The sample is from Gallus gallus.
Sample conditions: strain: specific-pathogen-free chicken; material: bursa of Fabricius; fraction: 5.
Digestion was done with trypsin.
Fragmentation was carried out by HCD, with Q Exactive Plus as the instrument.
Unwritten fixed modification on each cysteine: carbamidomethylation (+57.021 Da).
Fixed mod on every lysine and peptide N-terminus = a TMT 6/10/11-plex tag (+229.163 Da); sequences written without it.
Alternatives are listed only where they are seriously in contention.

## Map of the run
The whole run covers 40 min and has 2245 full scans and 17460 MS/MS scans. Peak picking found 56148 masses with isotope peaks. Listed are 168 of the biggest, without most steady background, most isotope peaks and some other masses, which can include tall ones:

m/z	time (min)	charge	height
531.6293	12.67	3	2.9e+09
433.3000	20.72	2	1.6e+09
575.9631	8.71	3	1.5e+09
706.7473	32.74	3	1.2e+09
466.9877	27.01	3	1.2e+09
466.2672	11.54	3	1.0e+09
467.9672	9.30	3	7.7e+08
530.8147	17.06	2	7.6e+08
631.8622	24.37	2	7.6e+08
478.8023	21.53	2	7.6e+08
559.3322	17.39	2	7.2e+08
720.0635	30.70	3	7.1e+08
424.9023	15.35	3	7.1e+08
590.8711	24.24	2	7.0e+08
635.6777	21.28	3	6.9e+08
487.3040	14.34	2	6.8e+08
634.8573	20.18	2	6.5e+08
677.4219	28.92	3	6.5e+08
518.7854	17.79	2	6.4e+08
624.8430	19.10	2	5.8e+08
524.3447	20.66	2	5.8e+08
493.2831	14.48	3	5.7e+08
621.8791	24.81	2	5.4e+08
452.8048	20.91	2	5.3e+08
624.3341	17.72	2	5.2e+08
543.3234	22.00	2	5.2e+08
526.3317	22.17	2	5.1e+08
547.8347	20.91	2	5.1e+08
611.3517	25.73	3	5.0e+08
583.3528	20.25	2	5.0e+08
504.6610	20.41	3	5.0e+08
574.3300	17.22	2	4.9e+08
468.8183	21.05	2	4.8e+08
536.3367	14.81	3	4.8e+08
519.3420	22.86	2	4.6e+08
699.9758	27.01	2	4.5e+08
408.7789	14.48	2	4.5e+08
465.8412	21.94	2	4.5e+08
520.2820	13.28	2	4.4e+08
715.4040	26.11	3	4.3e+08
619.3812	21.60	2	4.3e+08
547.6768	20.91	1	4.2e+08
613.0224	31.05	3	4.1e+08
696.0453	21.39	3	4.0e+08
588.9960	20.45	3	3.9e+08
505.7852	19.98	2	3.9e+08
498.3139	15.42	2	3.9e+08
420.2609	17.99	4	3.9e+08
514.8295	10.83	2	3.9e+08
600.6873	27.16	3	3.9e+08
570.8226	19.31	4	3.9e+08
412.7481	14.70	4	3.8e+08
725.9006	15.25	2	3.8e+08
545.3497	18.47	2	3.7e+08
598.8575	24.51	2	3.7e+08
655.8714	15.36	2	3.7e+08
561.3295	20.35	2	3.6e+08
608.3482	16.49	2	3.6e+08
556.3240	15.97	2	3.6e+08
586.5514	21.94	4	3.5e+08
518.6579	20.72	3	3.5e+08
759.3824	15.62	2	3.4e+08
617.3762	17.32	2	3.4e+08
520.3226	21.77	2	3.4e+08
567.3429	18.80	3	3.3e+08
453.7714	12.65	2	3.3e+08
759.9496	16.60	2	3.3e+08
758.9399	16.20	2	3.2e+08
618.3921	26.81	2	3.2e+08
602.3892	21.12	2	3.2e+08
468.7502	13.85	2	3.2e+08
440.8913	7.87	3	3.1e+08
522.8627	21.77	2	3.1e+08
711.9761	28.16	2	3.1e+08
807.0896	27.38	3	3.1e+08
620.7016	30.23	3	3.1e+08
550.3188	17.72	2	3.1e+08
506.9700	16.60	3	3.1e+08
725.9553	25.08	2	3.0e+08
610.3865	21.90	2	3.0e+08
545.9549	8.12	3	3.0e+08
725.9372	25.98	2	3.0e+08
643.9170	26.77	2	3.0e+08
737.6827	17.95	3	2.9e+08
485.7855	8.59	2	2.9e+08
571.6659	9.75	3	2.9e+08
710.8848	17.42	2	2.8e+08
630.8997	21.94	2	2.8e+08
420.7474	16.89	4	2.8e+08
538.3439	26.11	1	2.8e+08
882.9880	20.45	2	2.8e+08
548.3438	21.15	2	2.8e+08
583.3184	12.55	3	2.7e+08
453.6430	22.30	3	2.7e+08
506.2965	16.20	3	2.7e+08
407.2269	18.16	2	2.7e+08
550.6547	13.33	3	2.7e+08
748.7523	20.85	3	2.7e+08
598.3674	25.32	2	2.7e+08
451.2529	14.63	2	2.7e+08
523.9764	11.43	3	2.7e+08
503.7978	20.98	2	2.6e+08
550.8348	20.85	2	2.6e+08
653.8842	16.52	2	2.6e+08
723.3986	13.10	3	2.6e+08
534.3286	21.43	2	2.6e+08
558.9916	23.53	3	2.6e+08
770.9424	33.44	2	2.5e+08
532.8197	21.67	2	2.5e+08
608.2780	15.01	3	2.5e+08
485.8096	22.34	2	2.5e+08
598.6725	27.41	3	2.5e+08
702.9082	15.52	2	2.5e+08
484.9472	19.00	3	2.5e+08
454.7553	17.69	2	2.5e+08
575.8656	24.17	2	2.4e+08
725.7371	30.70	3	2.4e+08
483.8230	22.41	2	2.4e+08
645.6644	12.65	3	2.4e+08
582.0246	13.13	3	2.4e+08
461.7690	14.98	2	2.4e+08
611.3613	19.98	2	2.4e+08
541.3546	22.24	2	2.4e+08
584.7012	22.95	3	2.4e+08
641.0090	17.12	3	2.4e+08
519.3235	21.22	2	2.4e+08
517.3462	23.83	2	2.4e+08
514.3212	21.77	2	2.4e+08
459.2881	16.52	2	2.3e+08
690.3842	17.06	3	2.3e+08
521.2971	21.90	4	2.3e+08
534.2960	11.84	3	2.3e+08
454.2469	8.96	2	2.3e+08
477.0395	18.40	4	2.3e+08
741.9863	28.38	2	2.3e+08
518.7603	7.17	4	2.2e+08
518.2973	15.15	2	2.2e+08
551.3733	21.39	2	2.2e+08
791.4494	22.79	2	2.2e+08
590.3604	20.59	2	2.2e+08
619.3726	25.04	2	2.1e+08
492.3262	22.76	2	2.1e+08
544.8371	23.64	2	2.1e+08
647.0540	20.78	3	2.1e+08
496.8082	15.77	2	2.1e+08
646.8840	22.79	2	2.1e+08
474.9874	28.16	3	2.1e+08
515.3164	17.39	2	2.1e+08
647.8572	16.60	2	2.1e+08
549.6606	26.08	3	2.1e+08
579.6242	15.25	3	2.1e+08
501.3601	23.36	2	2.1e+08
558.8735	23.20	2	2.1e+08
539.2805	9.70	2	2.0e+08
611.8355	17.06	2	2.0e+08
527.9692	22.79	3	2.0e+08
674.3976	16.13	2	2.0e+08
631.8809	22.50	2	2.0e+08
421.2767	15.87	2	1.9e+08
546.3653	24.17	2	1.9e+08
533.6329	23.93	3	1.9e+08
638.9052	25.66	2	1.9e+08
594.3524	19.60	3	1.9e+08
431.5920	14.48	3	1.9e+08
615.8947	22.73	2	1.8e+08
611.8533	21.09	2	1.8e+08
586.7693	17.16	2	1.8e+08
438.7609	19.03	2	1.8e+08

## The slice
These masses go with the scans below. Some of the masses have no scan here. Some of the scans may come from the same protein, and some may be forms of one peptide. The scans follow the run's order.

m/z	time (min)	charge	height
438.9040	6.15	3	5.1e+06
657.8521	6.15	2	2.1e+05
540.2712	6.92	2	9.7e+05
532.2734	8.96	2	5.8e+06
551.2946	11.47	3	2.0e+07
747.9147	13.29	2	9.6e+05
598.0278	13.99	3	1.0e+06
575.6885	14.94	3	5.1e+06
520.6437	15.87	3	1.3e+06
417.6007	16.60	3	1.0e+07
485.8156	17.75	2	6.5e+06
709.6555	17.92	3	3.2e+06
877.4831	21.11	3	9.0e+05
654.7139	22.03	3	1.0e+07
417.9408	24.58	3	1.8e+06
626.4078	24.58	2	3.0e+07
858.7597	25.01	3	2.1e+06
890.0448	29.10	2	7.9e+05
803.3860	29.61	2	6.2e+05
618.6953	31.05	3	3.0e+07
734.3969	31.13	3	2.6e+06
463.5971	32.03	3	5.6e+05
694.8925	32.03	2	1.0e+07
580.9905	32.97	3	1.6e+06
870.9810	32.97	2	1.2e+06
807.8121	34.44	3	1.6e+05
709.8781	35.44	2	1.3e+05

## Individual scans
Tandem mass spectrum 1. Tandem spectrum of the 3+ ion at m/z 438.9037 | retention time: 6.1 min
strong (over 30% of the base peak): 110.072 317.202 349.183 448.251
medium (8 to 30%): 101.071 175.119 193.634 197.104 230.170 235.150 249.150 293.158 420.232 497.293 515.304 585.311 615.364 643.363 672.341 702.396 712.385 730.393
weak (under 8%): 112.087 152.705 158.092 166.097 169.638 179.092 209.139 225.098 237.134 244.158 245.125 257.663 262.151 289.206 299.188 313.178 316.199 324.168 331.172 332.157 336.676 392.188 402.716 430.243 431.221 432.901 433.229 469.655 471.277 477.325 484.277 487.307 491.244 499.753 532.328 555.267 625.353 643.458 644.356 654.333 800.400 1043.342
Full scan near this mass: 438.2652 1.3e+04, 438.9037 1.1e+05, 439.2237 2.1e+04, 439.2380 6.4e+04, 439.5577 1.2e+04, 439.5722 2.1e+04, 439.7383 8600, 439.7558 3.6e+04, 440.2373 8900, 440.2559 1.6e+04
Matched peaks:
175.119  y1
262.151  y2
349.183  y3
448.251  y4
585.311  y5
293.158  y5++
672.341  y6
336.676  y6++
800.400  y7
499.753  y9++
317.202  b1
515.304  b3
643.363  b4
730.393  b5
158.092  y1-NH3
245.125  y2-NH3
331.172  y3-H2O
332.157  y3-NH3
430.243  y4-H2O
431.221  y4-NH3
654.333  y6-H2O
392.188  y7-NH3++
491.244  y9-NH3++
497.293  b3-H2O
625.353  b4-H2O
712.385  b5-H2O
289.206  a1
487.307  a3
615.364  a4
702.396  a5
432.901  prec-H2O+++
433.229  prec-NH3+++
197.104  SH-CO internal
209.139  HV-CO internal
225.098  SH internal
237.134  HV internal
324.168  SHV internal
101.071  imm Q
110.072  imm H
112.087  imm R-NH3
230.170  cleaved tag
Likeliest peptide: SPTQSHVSSR (99%)

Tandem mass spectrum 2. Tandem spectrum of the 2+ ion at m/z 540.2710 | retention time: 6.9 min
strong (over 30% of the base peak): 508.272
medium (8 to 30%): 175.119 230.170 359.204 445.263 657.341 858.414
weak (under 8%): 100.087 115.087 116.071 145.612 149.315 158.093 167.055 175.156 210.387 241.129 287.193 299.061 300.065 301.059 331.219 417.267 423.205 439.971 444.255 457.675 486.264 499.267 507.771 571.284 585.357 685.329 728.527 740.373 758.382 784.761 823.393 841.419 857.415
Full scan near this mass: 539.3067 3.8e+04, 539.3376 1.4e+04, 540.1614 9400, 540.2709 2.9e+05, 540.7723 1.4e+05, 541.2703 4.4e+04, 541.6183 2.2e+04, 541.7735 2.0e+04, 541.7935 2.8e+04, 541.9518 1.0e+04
Matched peaks:
175.119  y1
423.205  y3
331.219  b1
445.263  b2
657.341  b4
758.382  b5
158.093  y1-NH3
359.204  y3-CH4SO
571.284  y5-CH4SO
685.329  y6-CH4SO
740.373  b5-H2O
417.267  a2
508.272  prec-CH4SO++
230.170  cleaved tag
Likeliest peptide: TNPDTM(ox)R (98%)

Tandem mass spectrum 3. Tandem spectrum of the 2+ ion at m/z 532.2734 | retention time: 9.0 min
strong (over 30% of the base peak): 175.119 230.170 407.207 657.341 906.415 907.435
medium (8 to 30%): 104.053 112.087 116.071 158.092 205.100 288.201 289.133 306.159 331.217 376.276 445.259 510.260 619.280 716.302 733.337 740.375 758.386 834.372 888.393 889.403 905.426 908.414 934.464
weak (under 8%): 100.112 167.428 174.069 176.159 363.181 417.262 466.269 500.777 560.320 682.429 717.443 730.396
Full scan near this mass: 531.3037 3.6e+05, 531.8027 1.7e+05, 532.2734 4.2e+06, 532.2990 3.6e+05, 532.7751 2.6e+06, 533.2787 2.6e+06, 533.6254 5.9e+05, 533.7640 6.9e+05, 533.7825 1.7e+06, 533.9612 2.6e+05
Against scan 2, the neutral mass is about 16.00 Da lighter. Shared peaks include scan 2's b1, b2, b4, b5 and y1. Moved by the same mass: that scan's y3 to 407.207.
Matched peaks:
175.119  y1
306.159  y2
407.207  y3
619.280  y5
733.337  y6
331.217  b1
445.259  b2
657.341  b4
758.386  b5
158.092  y1-NH3
289.133  y2-NH3
716.302  y6-NH3
740.375  b5-H2O
417.262  a2
730.396  a5
104.053  imm M
112.087  imm R-NH3
230.170  cleaved tag
Likeliest peptide: TNPDTMR (99%)

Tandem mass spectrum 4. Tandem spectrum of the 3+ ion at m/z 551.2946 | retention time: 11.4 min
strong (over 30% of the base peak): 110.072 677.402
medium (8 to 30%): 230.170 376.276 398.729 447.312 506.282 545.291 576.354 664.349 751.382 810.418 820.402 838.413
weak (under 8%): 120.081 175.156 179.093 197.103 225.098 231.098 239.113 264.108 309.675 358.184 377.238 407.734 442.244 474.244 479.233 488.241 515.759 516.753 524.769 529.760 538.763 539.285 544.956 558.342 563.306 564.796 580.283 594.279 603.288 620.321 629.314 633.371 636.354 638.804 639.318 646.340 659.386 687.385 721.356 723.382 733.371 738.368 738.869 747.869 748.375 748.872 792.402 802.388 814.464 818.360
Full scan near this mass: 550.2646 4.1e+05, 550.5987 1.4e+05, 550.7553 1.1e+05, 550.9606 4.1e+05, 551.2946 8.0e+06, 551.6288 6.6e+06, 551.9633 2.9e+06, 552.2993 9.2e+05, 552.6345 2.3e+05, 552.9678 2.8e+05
Matched peaks:
376.276  y1
447.312  y2
576.354  y3
677.402  y4
814.464  y5
407.734  y5++
545.291  y8++
377.238  b1
506.282  b2
563.306  b3
664.349  b4
751.382  b5
838.413  b6
488.241  b7++
538.763  b8++
603.288  b9++
638.804  b10++
558.342  y3-H2O
659.386  y4-H2O
398.729  y5-H2O++
442.244  y6-H2O++
564.796  y9-H2O++
629.314  y10-H2O++
646.340  b4-H2O
733.371  b5-H2O
820.402  b6-H2O
479.233  b7-H2O++
529.760  b8-H2O++
594.279  b9-H2O++
636.354  a4
723.382  a5
810.418  a6
197.103  SH-CO internal
225.098  SH internal
231.098  TE internal
239.113  HT internal
110.072  imm H
120.081  imm F
230.170  cleaved tag
Likeliest peptide: FEGTSSHTEAK (99%)

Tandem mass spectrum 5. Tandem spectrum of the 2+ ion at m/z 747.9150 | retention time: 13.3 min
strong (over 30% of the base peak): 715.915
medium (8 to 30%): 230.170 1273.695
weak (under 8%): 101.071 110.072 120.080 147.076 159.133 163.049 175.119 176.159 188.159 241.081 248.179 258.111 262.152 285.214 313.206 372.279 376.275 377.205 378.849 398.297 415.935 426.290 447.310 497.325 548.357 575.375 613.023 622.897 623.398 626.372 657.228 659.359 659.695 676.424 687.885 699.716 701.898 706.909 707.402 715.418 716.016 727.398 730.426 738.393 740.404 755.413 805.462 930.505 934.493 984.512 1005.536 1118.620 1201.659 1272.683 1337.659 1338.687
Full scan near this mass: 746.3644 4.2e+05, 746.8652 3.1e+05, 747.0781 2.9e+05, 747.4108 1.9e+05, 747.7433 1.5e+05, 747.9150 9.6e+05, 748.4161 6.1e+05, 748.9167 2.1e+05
Matched peaks:
376.275  y1
447.310  y2
548.357  y3
676.424  y4
805.462  y5
934.493  y6
1005.536  y7
1118.620  y8
377.205  b1
426.290  b2-CH4SO
497.325  b3-CH4SO
626.372  b4-CH4SO
755.413  b5-CH4SO
984.512  b7-CH4SO
715.915  prec-CH4SO++
101.071  imm Q
230.170  cleaved tag
Likeliest peptide: M(ox)IAEEQTAK (90%)

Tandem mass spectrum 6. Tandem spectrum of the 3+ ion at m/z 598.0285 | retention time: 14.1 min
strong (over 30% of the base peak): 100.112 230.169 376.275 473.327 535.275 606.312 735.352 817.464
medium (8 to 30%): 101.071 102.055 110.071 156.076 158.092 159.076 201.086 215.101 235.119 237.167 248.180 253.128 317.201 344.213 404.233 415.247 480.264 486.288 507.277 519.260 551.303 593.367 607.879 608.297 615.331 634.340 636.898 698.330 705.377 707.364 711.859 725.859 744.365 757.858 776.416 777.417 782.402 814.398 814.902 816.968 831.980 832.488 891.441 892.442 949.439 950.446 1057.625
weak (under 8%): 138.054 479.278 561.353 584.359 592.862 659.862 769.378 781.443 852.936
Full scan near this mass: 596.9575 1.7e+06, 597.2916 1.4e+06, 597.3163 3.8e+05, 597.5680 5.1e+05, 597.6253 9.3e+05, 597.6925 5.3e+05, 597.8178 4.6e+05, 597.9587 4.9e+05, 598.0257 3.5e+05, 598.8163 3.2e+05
Matched peaks:
376.275  y1
473.327  y2
237.167  y2++
636.898  y7++
317.201  b1
404.233  b2
519.260  b3
659.862  b8++
584.359  y3-H2O
102.055  imm E
230.169  cleaved tag
Likeliest peptide: SSDLAKEEPK via the M+1 peak (90%)

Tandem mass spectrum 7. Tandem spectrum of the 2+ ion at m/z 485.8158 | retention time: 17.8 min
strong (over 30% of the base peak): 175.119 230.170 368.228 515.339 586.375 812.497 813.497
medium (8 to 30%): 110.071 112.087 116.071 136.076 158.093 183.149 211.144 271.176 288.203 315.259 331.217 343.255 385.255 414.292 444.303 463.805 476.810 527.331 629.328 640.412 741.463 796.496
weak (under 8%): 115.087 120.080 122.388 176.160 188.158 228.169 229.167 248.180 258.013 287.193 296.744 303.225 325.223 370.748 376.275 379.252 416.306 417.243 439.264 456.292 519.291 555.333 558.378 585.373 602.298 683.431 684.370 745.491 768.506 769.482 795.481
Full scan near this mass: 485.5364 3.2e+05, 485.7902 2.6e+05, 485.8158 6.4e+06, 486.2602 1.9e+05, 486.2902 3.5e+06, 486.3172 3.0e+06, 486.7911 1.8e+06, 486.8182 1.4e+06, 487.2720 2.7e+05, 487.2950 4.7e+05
Matched peaks:
175.119  y1
288.203  y2
385.255  y3
456.292  y4
527.331  y5
640.412  y6
331.217  b1
444.303  b2
515.339  b3
586.375  b4
683.431  b5
158.093  y1-NH3
271.176  y2-NH3
368.228  y3-NH3
439.264  y4-NH3
303.225  a1
416.306  a2
558.378  a4
476.810  prec-H2O++
183.149  PL-CO internal
211.144  PL internal
112.087  imm R-NH3
230.170  cleaved tag
Likeliest peptide: TLAAPLR (99%)

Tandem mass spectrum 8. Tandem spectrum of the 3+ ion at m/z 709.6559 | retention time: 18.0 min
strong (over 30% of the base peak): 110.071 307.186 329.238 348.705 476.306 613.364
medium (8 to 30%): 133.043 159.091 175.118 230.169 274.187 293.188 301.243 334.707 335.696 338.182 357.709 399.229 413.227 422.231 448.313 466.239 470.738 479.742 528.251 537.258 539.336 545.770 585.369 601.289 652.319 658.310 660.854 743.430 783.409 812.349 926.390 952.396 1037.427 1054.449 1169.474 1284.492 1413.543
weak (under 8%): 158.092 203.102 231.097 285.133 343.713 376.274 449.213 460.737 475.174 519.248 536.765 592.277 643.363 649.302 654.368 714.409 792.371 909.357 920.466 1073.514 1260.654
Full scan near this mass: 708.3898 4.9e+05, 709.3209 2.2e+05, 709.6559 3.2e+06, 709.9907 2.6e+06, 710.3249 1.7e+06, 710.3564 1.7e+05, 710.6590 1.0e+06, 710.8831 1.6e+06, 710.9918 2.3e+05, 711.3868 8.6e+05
Matched peaks:
175.118  y1
338.182  y2
466.239  y3
652.319  y4
812.349  y5
926.390  y6
1054.449  y7
1169.474  y8
1284.492  y9
1413.543  y10
329.238  b1
476.306  b2
613.364  b3
307.186  b3++
714.409  b4
357.709  b4++
422.231  b5++
479.742  b6++
1073.514  b7
537.258  b7++
601.289  b8++
658.310  b9++
158.092  y1-NH3
449.213  y3-NH3
909.357  y6-NH3
1037.427  y7-NH3
348.705  b4-H2O++
413.227  b5-H2O++
470.738  b6-H2O++
528.251  b7-H2O++
592.277  b8-H2O++
649.302  b9-H2O++
301.243  a1
448.313  a2
585.369  a3
203.102  TE-CO internal
231.097  TE internal
285.133  FH internal
475.174  CWQ internal
110.071  imm H
133.043  imm C(cam)
159.091  imm W
230.169  cleaved tag
Likeliest peptide: VFHTEDDQNCWQYR (99%)
Looks chimeric with: SDCSLCLAAHEDYK (3+), giving y1 376.274, y2 539.336, y3 654.368, y4 783.409, b5 792.371, y5 920.466

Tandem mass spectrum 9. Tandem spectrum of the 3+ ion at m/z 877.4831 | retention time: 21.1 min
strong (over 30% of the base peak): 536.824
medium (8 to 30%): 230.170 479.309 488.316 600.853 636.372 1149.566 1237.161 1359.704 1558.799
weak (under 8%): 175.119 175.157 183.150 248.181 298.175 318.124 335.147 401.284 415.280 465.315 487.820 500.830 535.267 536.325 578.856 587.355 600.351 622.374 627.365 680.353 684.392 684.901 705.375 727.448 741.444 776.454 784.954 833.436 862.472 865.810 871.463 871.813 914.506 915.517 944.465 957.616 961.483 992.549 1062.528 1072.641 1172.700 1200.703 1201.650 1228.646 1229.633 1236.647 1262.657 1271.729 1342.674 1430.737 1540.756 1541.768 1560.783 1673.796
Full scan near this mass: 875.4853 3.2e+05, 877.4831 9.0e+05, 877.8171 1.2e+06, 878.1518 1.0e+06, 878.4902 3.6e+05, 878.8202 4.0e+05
Matched peaks:
175.119  y1
335.147  y2
535.267  y4
705.375  y6
833.436  y7
961.483  y8
1062.528  y9
1149.566  y10
1262.657  y11
1359.704  y12
680.353  y12++
1430.737  y13
1558.799  y14
1673.796  y15
415.280  b3++
957.616  b4
479.309  b4++
1072.641  b5
536.824  b5++
1200.703  b6
600.853  b6++
1271.729  b7
636.372  b7++
684.901  b8++
741.444  b9++
784.954  b10++
1228.646  b18++
318.124  y2-NH3
944.465  y8-NH3
1342.674  y12-NH3
1541.768  y14-NH3
627.365  b7-H2O++
776.454  b10-NH3++
1172.700  a6
871.463  prec-H2O+++
871.813  prec-NH3+++
298.175  PIS internal
230.170  cleaved tag
Likeliest peptide: LKEQN(deam)QAPISTQQGLSLCR (99%)

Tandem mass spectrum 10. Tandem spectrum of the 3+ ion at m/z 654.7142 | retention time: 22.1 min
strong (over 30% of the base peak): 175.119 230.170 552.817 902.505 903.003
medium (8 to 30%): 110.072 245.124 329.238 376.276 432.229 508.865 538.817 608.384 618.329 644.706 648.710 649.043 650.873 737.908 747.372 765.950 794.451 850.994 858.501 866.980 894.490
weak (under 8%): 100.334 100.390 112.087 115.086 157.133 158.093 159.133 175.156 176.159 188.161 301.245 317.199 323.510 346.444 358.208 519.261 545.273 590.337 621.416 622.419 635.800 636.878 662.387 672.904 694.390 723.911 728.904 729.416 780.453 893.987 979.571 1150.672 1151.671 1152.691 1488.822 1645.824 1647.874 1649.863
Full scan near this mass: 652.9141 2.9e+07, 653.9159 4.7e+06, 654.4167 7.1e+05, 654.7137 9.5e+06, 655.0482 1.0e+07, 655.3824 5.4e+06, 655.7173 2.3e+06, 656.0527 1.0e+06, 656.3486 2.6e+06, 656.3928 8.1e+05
Matched peaks:
175.119  y1
662.387  y6
858.501  y8
608.384  y9++
672.904  y10++
765.950  y12++
317.199  b1
432.229  b2
519.261  b3
618.329  b4
747.372  b5
552.817  b6++
650.873  b8++
694.390  b9++
737.908  b10++
794.451  b11++
850.994  b12++
158.093  y1-NH3
245.124  y2-NH3
358.208  y3-NH3
728.904  b10-H2O++
590.337  a4
648.710  prec-H2O+++
649.043  prec-NH3+++
112.087  imm R-NH3
230.170  cleaved tag
Likeliest peptide: SN(deam)SVEKPVSSLLSR (99%)

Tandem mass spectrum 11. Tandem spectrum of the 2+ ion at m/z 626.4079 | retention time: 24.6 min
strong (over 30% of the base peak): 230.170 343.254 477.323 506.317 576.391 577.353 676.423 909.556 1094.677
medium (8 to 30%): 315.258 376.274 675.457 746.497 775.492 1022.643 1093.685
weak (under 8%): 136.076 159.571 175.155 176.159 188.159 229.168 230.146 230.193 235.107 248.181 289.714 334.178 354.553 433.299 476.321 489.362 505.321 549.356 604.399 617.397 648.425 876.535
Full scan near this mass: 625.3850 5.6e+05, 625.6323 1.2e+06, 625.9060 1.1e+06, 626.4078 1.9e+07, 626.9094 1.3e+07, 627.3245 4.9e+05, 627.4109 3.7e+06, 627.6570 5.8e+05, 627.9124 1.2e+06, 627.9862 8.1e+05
Matched peaks:
376.274  y1
477.323  y2
576.391  y3
675.457  y4
746.497  y5
909.556  y6
343.254  b1
506.317  b2
577.353  b3
676.423  b4
775.492  b5
876.535  b6
315.258  a1
549.356  a3
648.425  a4
617.397  prec-H2O++
235.107  YA internal
334.178  YAV internal
136.076  imm Y
230.170  cleaved tag
Likeliest peptide: LYAVVTK (99%)

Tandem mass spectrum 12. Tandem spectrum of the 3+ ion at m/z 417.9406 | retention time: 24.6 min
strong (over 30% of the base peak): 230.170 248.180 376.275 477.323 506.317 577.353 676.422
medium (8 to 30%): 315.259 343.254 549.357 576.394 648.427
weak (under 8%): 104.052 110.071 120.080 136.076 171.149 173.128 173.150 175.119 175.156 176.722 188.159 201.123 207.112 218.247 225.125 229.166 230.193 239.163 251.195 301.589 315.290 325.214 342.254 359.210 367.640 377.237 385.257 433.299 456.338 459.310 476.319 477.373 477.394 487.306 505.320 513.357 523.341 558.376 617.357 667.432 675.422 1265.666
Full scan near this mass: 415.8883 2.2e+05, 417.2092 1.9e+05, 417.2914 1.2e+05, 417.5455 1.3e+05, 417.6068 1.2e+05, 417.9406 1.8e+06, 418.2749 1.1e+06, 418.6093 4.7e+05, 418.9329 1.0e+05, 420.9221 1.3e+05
The same neutral mass as scan 11, in a different charge state and at about the same time. Recurring here: that scan's b1, b2, b3, b4, y1, y2 and y3.
Matched peaks:
376.275  y1
477.323  y2
239.163  y2++
576.394  y3
343.254  b1
506.317  b2
577.353  b3
676.422  b4
459.310  y2-H2O
558.376  y3-H2O
315.259  a1
549.357  a3
648.427  a4
173.128  VT-CO internal
201.123  VT internal
136.076  imm Y
230.170  cleaved tag
Likeliest peptide: LYAVVTK (98%)

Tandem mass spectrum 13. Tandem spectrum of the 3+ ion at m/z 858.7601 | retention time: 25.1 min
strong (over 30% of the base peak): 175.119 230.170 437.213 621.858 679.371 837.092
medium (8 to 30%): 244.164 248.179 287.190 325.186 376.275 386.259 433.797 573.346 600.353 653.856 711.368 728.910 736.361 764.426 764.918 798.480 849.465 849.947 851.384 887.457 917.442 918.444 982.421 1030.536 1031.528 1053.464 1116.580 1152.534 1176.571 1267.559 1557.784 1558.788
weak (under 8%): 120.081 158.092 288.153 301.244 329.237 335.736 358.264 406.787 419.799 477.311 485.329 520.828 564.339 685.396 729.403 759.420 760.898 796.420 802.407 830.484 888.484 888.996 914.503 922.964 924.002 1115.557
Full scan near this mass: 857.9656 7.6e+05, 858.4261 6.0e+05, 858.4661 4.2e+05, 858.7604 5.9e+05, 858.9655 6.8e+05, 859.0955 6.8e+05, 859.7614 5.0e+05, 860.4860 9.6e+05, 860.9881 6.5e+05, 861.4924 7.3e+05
Matched peaks:
175.119  y1
437.213  y3
736.361  y6
851.384  y7
982.421  y8
1053.464  y9
1152.534  y10
1267.559  y11
653.856  b8++
711.368  b9++
760.898  b10++
796.420  b11++
158.092  y1-NH3
837.092  prec-CH4SO+++
120.081  imm F
230.170  cleaved tag
Likeliest peptide: M(ox)KPVSSSN(deam)DVAMDALDFDR via the M+1 peak (90%)

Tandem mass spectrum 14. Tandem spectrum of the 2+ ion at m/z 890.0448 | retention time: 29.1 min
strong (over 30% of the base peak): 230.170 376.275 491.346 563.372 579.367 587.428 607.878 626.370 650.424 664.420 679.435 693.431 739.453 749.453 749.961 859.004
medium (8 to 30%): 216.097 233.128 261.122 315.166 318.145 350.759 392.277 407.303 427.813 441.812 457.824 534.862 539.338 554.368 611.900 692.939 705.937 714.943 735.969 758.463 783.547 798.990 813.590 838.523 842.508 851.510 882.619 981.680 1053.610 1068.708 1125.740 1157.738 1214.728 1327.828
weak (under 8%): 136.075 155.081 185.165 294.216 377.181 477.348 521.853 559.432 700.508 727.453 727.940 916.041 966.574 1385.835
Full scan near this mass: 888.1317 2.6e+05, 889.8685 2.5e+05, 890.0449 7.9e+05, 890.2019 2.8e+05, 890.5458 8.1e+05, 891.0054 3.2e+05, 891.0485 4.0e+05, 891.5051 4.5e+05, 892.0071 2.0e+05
Matched peaks: nothing assigned
Likeliest peptide: unassigned

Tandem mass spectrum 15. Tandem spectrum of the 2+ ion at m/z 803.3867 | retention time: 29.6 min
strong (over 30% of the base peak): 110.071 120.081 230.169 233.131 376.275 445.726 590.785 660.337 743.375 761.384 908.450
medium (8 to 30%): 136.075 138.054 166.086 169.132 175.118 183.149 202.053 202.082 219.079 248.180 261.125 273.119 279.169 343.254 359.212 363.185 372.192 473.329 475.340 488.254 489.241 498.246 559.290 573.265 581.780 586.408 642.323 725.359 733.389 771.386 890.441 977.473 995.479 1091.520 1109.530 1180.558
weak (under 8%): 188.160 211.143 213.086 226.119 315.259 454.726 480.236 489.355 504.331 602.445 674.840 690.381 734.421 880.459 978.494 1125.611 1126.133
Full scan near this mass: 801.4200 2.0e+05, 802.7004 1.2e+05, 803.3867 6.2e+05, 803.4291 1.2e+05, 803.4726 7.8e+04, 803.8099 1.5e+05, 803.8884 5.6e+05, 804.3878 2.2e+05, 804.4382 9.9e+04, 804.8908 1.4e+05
Matched peaks:
166.086  y1
279.169  y2
359.212  b1
488.254  b2
559.290  b3
660.337  b4
761.384  b5
908.450  b6
995.479  b7
1109.530  b8
1180.558  b9
642.323  b4-H2O
743.375  b5-H2O
890.441  b6-H2O
977.473  b7-H2O
1091.520  b8-H2O
733.389  a5
880.459  a6
771.386  prec-CH4SO++
273.119  SNA internal
120.081  imm F
230.169  cleaved tag
Likeliest peptide: EEATTFSNAM(ox)LF (99%)

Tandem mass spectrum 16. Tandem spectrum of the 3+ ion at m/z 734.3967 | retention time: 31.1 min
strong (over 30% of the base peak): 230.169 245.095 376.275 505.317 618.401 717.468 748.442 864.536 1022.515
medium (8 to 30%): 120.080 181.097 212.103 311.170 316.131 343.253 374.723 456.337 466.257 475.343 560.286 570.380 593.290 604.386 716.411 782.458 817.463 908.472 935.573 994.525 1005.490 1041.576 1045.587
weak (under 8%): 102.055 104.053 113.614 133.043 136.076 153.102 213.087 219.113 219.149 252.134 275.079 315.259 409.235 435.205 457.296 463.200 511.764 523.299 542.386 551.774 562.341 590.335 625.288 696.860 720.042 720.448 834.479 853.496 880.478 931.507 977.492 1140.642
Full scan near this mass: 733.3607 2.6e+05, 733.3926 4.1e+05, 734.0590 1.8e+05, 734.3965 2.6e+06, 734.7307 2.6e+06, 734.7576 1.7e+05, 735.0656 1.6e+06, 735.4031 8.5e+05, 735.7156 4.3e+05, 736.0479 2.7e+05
Matched peaks:
376.275  y1
505.317  y2
618.401  y3
717.468  y4
864.536  y5
935.573  y6
590.335  y8++
343.253  b1
456.337  b2
748.442  b4
908.472  b5
1022.515  b6
1005.490  b6-NH3
315.259  a1
720.448  a4
880.478  a5
994.525  a6
212.103  NP internal
219.113  AF internal
245.095  PM(ox) internal
275.079  CN internal
316.131  PM(ox)A internal
463.200  PM(ox)AF internal
102.055  imm E
104.053  imm M
120.080  imm F
133.043  imm C(cam)
136.076  imm Y
230.169  cleaved tag
Likeliest peptide: LLYECNPM(ox)AFVIEK (99%)

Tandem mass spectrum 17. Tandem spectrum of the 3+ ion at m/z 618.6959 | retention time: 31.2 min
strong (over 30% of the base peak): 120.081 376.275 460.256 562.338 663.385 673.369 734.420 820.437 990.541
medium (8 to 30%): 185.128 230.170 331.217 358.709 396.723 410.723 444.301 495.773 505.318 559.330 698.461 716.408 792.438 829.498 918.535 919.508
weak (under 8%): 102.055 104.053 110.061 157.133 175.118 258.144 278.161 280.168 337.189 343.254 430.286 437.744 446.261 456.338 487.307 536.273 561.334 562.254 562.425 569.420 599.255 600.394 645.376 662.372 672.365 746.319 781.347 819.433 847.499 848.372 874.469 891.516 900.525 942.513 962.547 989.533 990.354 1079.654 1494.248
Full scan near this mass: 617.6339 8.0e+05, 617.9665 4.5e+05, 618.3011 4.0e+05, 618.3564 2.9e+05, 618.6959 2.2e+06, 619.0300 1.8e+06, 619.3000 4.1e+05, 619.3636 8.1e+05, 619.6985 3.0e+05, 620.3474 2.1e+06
Matched peaks: nothing assigned
Likeliest peptide: none found

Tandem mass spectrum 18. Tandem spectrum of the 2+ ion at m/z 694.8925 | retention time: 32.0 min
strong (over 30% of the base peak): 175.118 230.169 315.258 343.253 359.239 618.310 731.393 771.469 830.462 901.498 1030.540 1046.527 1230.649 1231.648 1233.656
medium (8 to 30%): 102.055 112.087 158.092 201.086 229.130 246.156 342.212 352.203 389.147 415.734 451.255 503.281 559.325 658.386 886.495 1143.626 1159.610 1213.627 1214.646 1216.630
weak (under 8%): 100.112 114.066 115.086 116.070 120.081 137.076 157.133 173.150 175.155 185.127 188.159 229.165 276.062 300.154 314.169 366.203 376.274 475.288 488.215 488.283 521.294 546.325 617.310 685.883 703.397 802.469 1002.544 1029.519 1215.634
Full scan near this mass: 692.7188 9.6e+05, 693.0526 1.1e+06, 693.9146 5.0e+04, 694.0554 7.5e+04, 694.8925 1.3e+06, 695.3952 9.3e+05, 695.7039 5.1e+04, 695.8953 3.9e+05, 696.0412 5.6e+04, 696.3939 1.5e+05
Matched peaks:
175.118  y1
246.156  y2
359.239  y3
488.283  y4
658.386  y6
771.469  y7
886.495  y8
1046.527  y9
343.253  b1
503.281  b2
618.310  b3
731.393  b4
830.462  b5
901.498  b6
1030.540  b7
1143.626  b8
158.092  y1-NH3
229.130  y2-NH3
342.212  y3-NH3
315.258  a1
475.288  a2
703.397  a4
802.469  a5
1002.544  a7
685.883  prec-H2O++
157.133  LA-CO internal
185.127  LA internal
201.086  AE internal
276.062  CD internal
300.154  VAE internal
314.169  AEL internal
389.147  CDI internal
488.215  CDIV internal
102.055  imm E
112.087  imm R-NH3
230.169  cleaved tag
Likeliest peptide: ICDIVAELAR (99%)

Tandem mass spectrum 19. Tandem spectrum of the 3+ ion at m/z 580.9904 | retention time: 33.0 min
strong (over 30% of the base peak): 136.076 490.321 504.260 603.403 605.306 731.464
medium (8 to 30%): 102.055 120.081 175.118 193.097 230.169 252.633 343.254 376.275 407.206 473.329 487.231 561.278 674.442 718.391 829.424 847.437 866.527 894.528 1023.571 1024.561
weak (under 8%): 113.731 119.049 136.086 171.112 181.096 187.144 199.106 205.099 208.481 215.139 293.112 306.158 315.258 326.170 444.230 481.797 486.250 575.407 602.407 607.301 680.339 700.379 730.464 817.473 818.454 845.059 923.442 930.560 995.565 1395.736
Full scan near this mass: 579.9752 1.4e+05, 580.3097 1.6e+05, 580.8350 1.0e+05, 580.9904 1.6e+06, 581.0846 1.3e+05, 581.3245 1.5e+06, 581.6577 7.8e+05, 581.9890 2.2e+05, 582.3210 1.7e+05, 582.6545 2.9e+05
Matched peaks:
175.118  y1
306.158  y2
407.206  y3
504.260  y4
252.633  y4++
605.306  y5
718.391  y6
847.437  y7
343.254  b1
490.321  b2
603.403  b3
674.442  b4
731.464  b5
894.528  b6
1023.571  b7
486.250  y4-H2O
487.231  y4-NH3
700.379  y6-H2O
829.424  y7-H2O
315.258  a1
575.407  a3
866.527  a6
171.112  TP-CO internal
181.096  TP-H2O internal
187.144  LT-CO internal
199.106  TP internal
215.139  LT internal
293.112  YE internal
102.055  imm E
120.081  imm F
136.076  imm Y
230.169  cleaved tag
Likeliest peptide: LFLAGYELTPTMR (99%)

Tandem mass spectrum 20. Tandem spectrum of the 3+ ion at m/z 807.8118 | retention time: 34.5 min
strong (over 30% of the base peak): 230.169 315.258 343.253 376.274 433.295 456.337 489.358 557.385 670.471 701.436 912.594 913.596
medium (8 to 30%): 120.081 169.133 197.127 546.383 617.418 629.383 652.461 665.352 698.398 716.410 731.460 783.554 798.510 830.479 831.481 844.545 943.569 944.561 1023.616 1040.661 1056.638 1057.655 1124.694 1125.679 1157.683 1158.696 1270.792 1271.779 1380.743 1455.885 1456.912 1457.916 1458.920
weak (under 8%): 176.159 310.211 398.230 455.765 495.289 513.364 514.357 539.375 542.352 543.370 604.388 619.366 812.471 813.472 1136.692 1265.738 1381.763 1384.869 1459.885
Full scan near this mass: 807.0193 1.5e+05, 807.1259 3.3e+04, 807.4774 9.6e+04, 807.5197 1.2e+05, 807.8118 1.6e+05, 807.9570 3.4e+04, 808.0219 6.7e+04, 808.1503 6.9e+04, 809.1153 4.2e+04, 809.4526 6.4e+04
Matched peaks: nothing assigned
Likeliest peptide: no peptide assigned
Part of the spectrum fits: ILTLIEPDIK (2+), giving y1 376.274, b2 456.337, y2 489.358, b3 557.385, y3 604.388, b4 670.471, y4 701.436, b5 783.554, y5 830.479, b6 912.594, y6 943.569

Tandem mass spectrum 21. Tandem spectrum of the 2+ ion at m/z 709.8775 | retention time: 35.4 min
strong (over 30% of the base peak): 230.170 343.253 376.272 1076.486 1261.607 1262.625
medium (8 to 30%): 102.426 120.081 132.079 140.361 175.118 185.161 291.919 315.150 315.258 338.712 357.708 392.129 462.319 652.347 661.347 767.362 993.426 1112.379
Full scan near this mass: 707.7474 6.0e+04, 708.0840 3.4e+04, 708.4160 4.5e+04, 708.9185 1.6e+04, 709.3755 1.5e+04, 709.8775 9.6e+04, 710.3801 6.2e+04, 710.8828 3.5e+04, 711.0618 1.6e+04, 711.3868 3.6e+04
Matched peaks: nothing assigned
Likeliest peptide: no peptide assigned

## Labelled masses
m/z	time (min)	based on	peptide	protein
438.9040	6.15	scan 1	SPTQSHVSSR	EVL
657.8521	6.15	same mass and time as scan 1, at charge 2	SPTQSHVSSR	EVL
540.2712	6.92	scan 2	TNPDTM(ox)R	RHOG
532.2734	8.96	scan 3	TNPDTMR	RHOG
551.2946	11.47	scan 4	FEGTSSHTEAK	VPS26B
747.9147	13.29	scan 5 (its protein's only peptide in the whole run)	M(ox)IAEEQTAK	PRKRIP1 (rests on one peptide)
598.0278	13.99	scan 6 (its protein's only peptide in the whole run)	SSDLAKEEPK via the M+1 peak	FYB1 (rests on one peptide)
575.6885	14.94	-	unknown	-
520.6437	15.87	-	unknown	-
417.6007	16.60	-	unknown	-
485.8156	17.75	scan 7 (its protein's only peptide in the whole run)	TLAAPLR	TPPNR1L (rests on one peptide)
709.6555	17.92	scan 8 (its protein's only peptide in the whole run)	VFHTEDDQNCWQYR	ZC3H7A (rests on one peptide)
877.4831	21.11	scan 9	LKEQN(deam)QAPISTQQGLSLCR	RHOG
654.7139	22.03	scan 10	SN(deam)SVEKPVSSLLSR	EVL
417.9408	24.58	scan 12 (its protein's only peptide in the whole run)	LYAVVTK	LYN (rests on one peptide)
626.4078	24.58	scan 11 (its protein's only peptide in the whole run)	LYAVVTK	LYN (rests on one peptide)
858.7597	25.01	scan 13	M(ox)KPVSSSN(deam)DVAMDALDFDR via the M+1 peak	EVL
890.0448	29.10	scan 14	unknown	-
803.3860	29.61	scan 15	EEATTFSNAM(ox)LF	EVL
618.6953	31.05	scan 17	unknown	-
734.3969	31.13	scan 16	LLYECNPM(ox)AFVIEK	FBP1
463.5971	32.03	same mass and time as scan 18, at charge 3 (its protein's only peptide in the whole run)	ICDIVAELAR	IPO5 (rests on one peptide)
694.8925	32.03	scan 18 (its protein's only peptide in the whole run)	ICDIVAELAR	IPO5 (rests on one peptide)
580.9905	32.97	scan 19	LFLAGYELTPTMR	VPS26B
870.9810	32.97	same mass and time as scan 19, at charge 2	LFLAGYELTPTMR	VPS26B
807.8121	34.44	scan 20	unknown	-
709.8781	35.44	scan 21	unknown	-

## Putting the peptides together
- Scans 1, 10, 13 and 15: 4 peptides of Ena/VASP-like protein (EVL, A0A8V0Z381). These scans cover residues 98-109, 331-344 and 356-384 of its 433 residues.
- Scans 2, 3 and 9: 2 peptides of Rho-related GTP-binding protein RhoG (RHOG, R4GMA6). These scans cover residues 278-284 and 286-304 of its 348 residues.
- Scans 4 and 19: 2 peptides of VPS26 retromer complex component B (VPS26B, F1NPH4). These scans cover residues 248-260 and 314-324 of its 336 residues.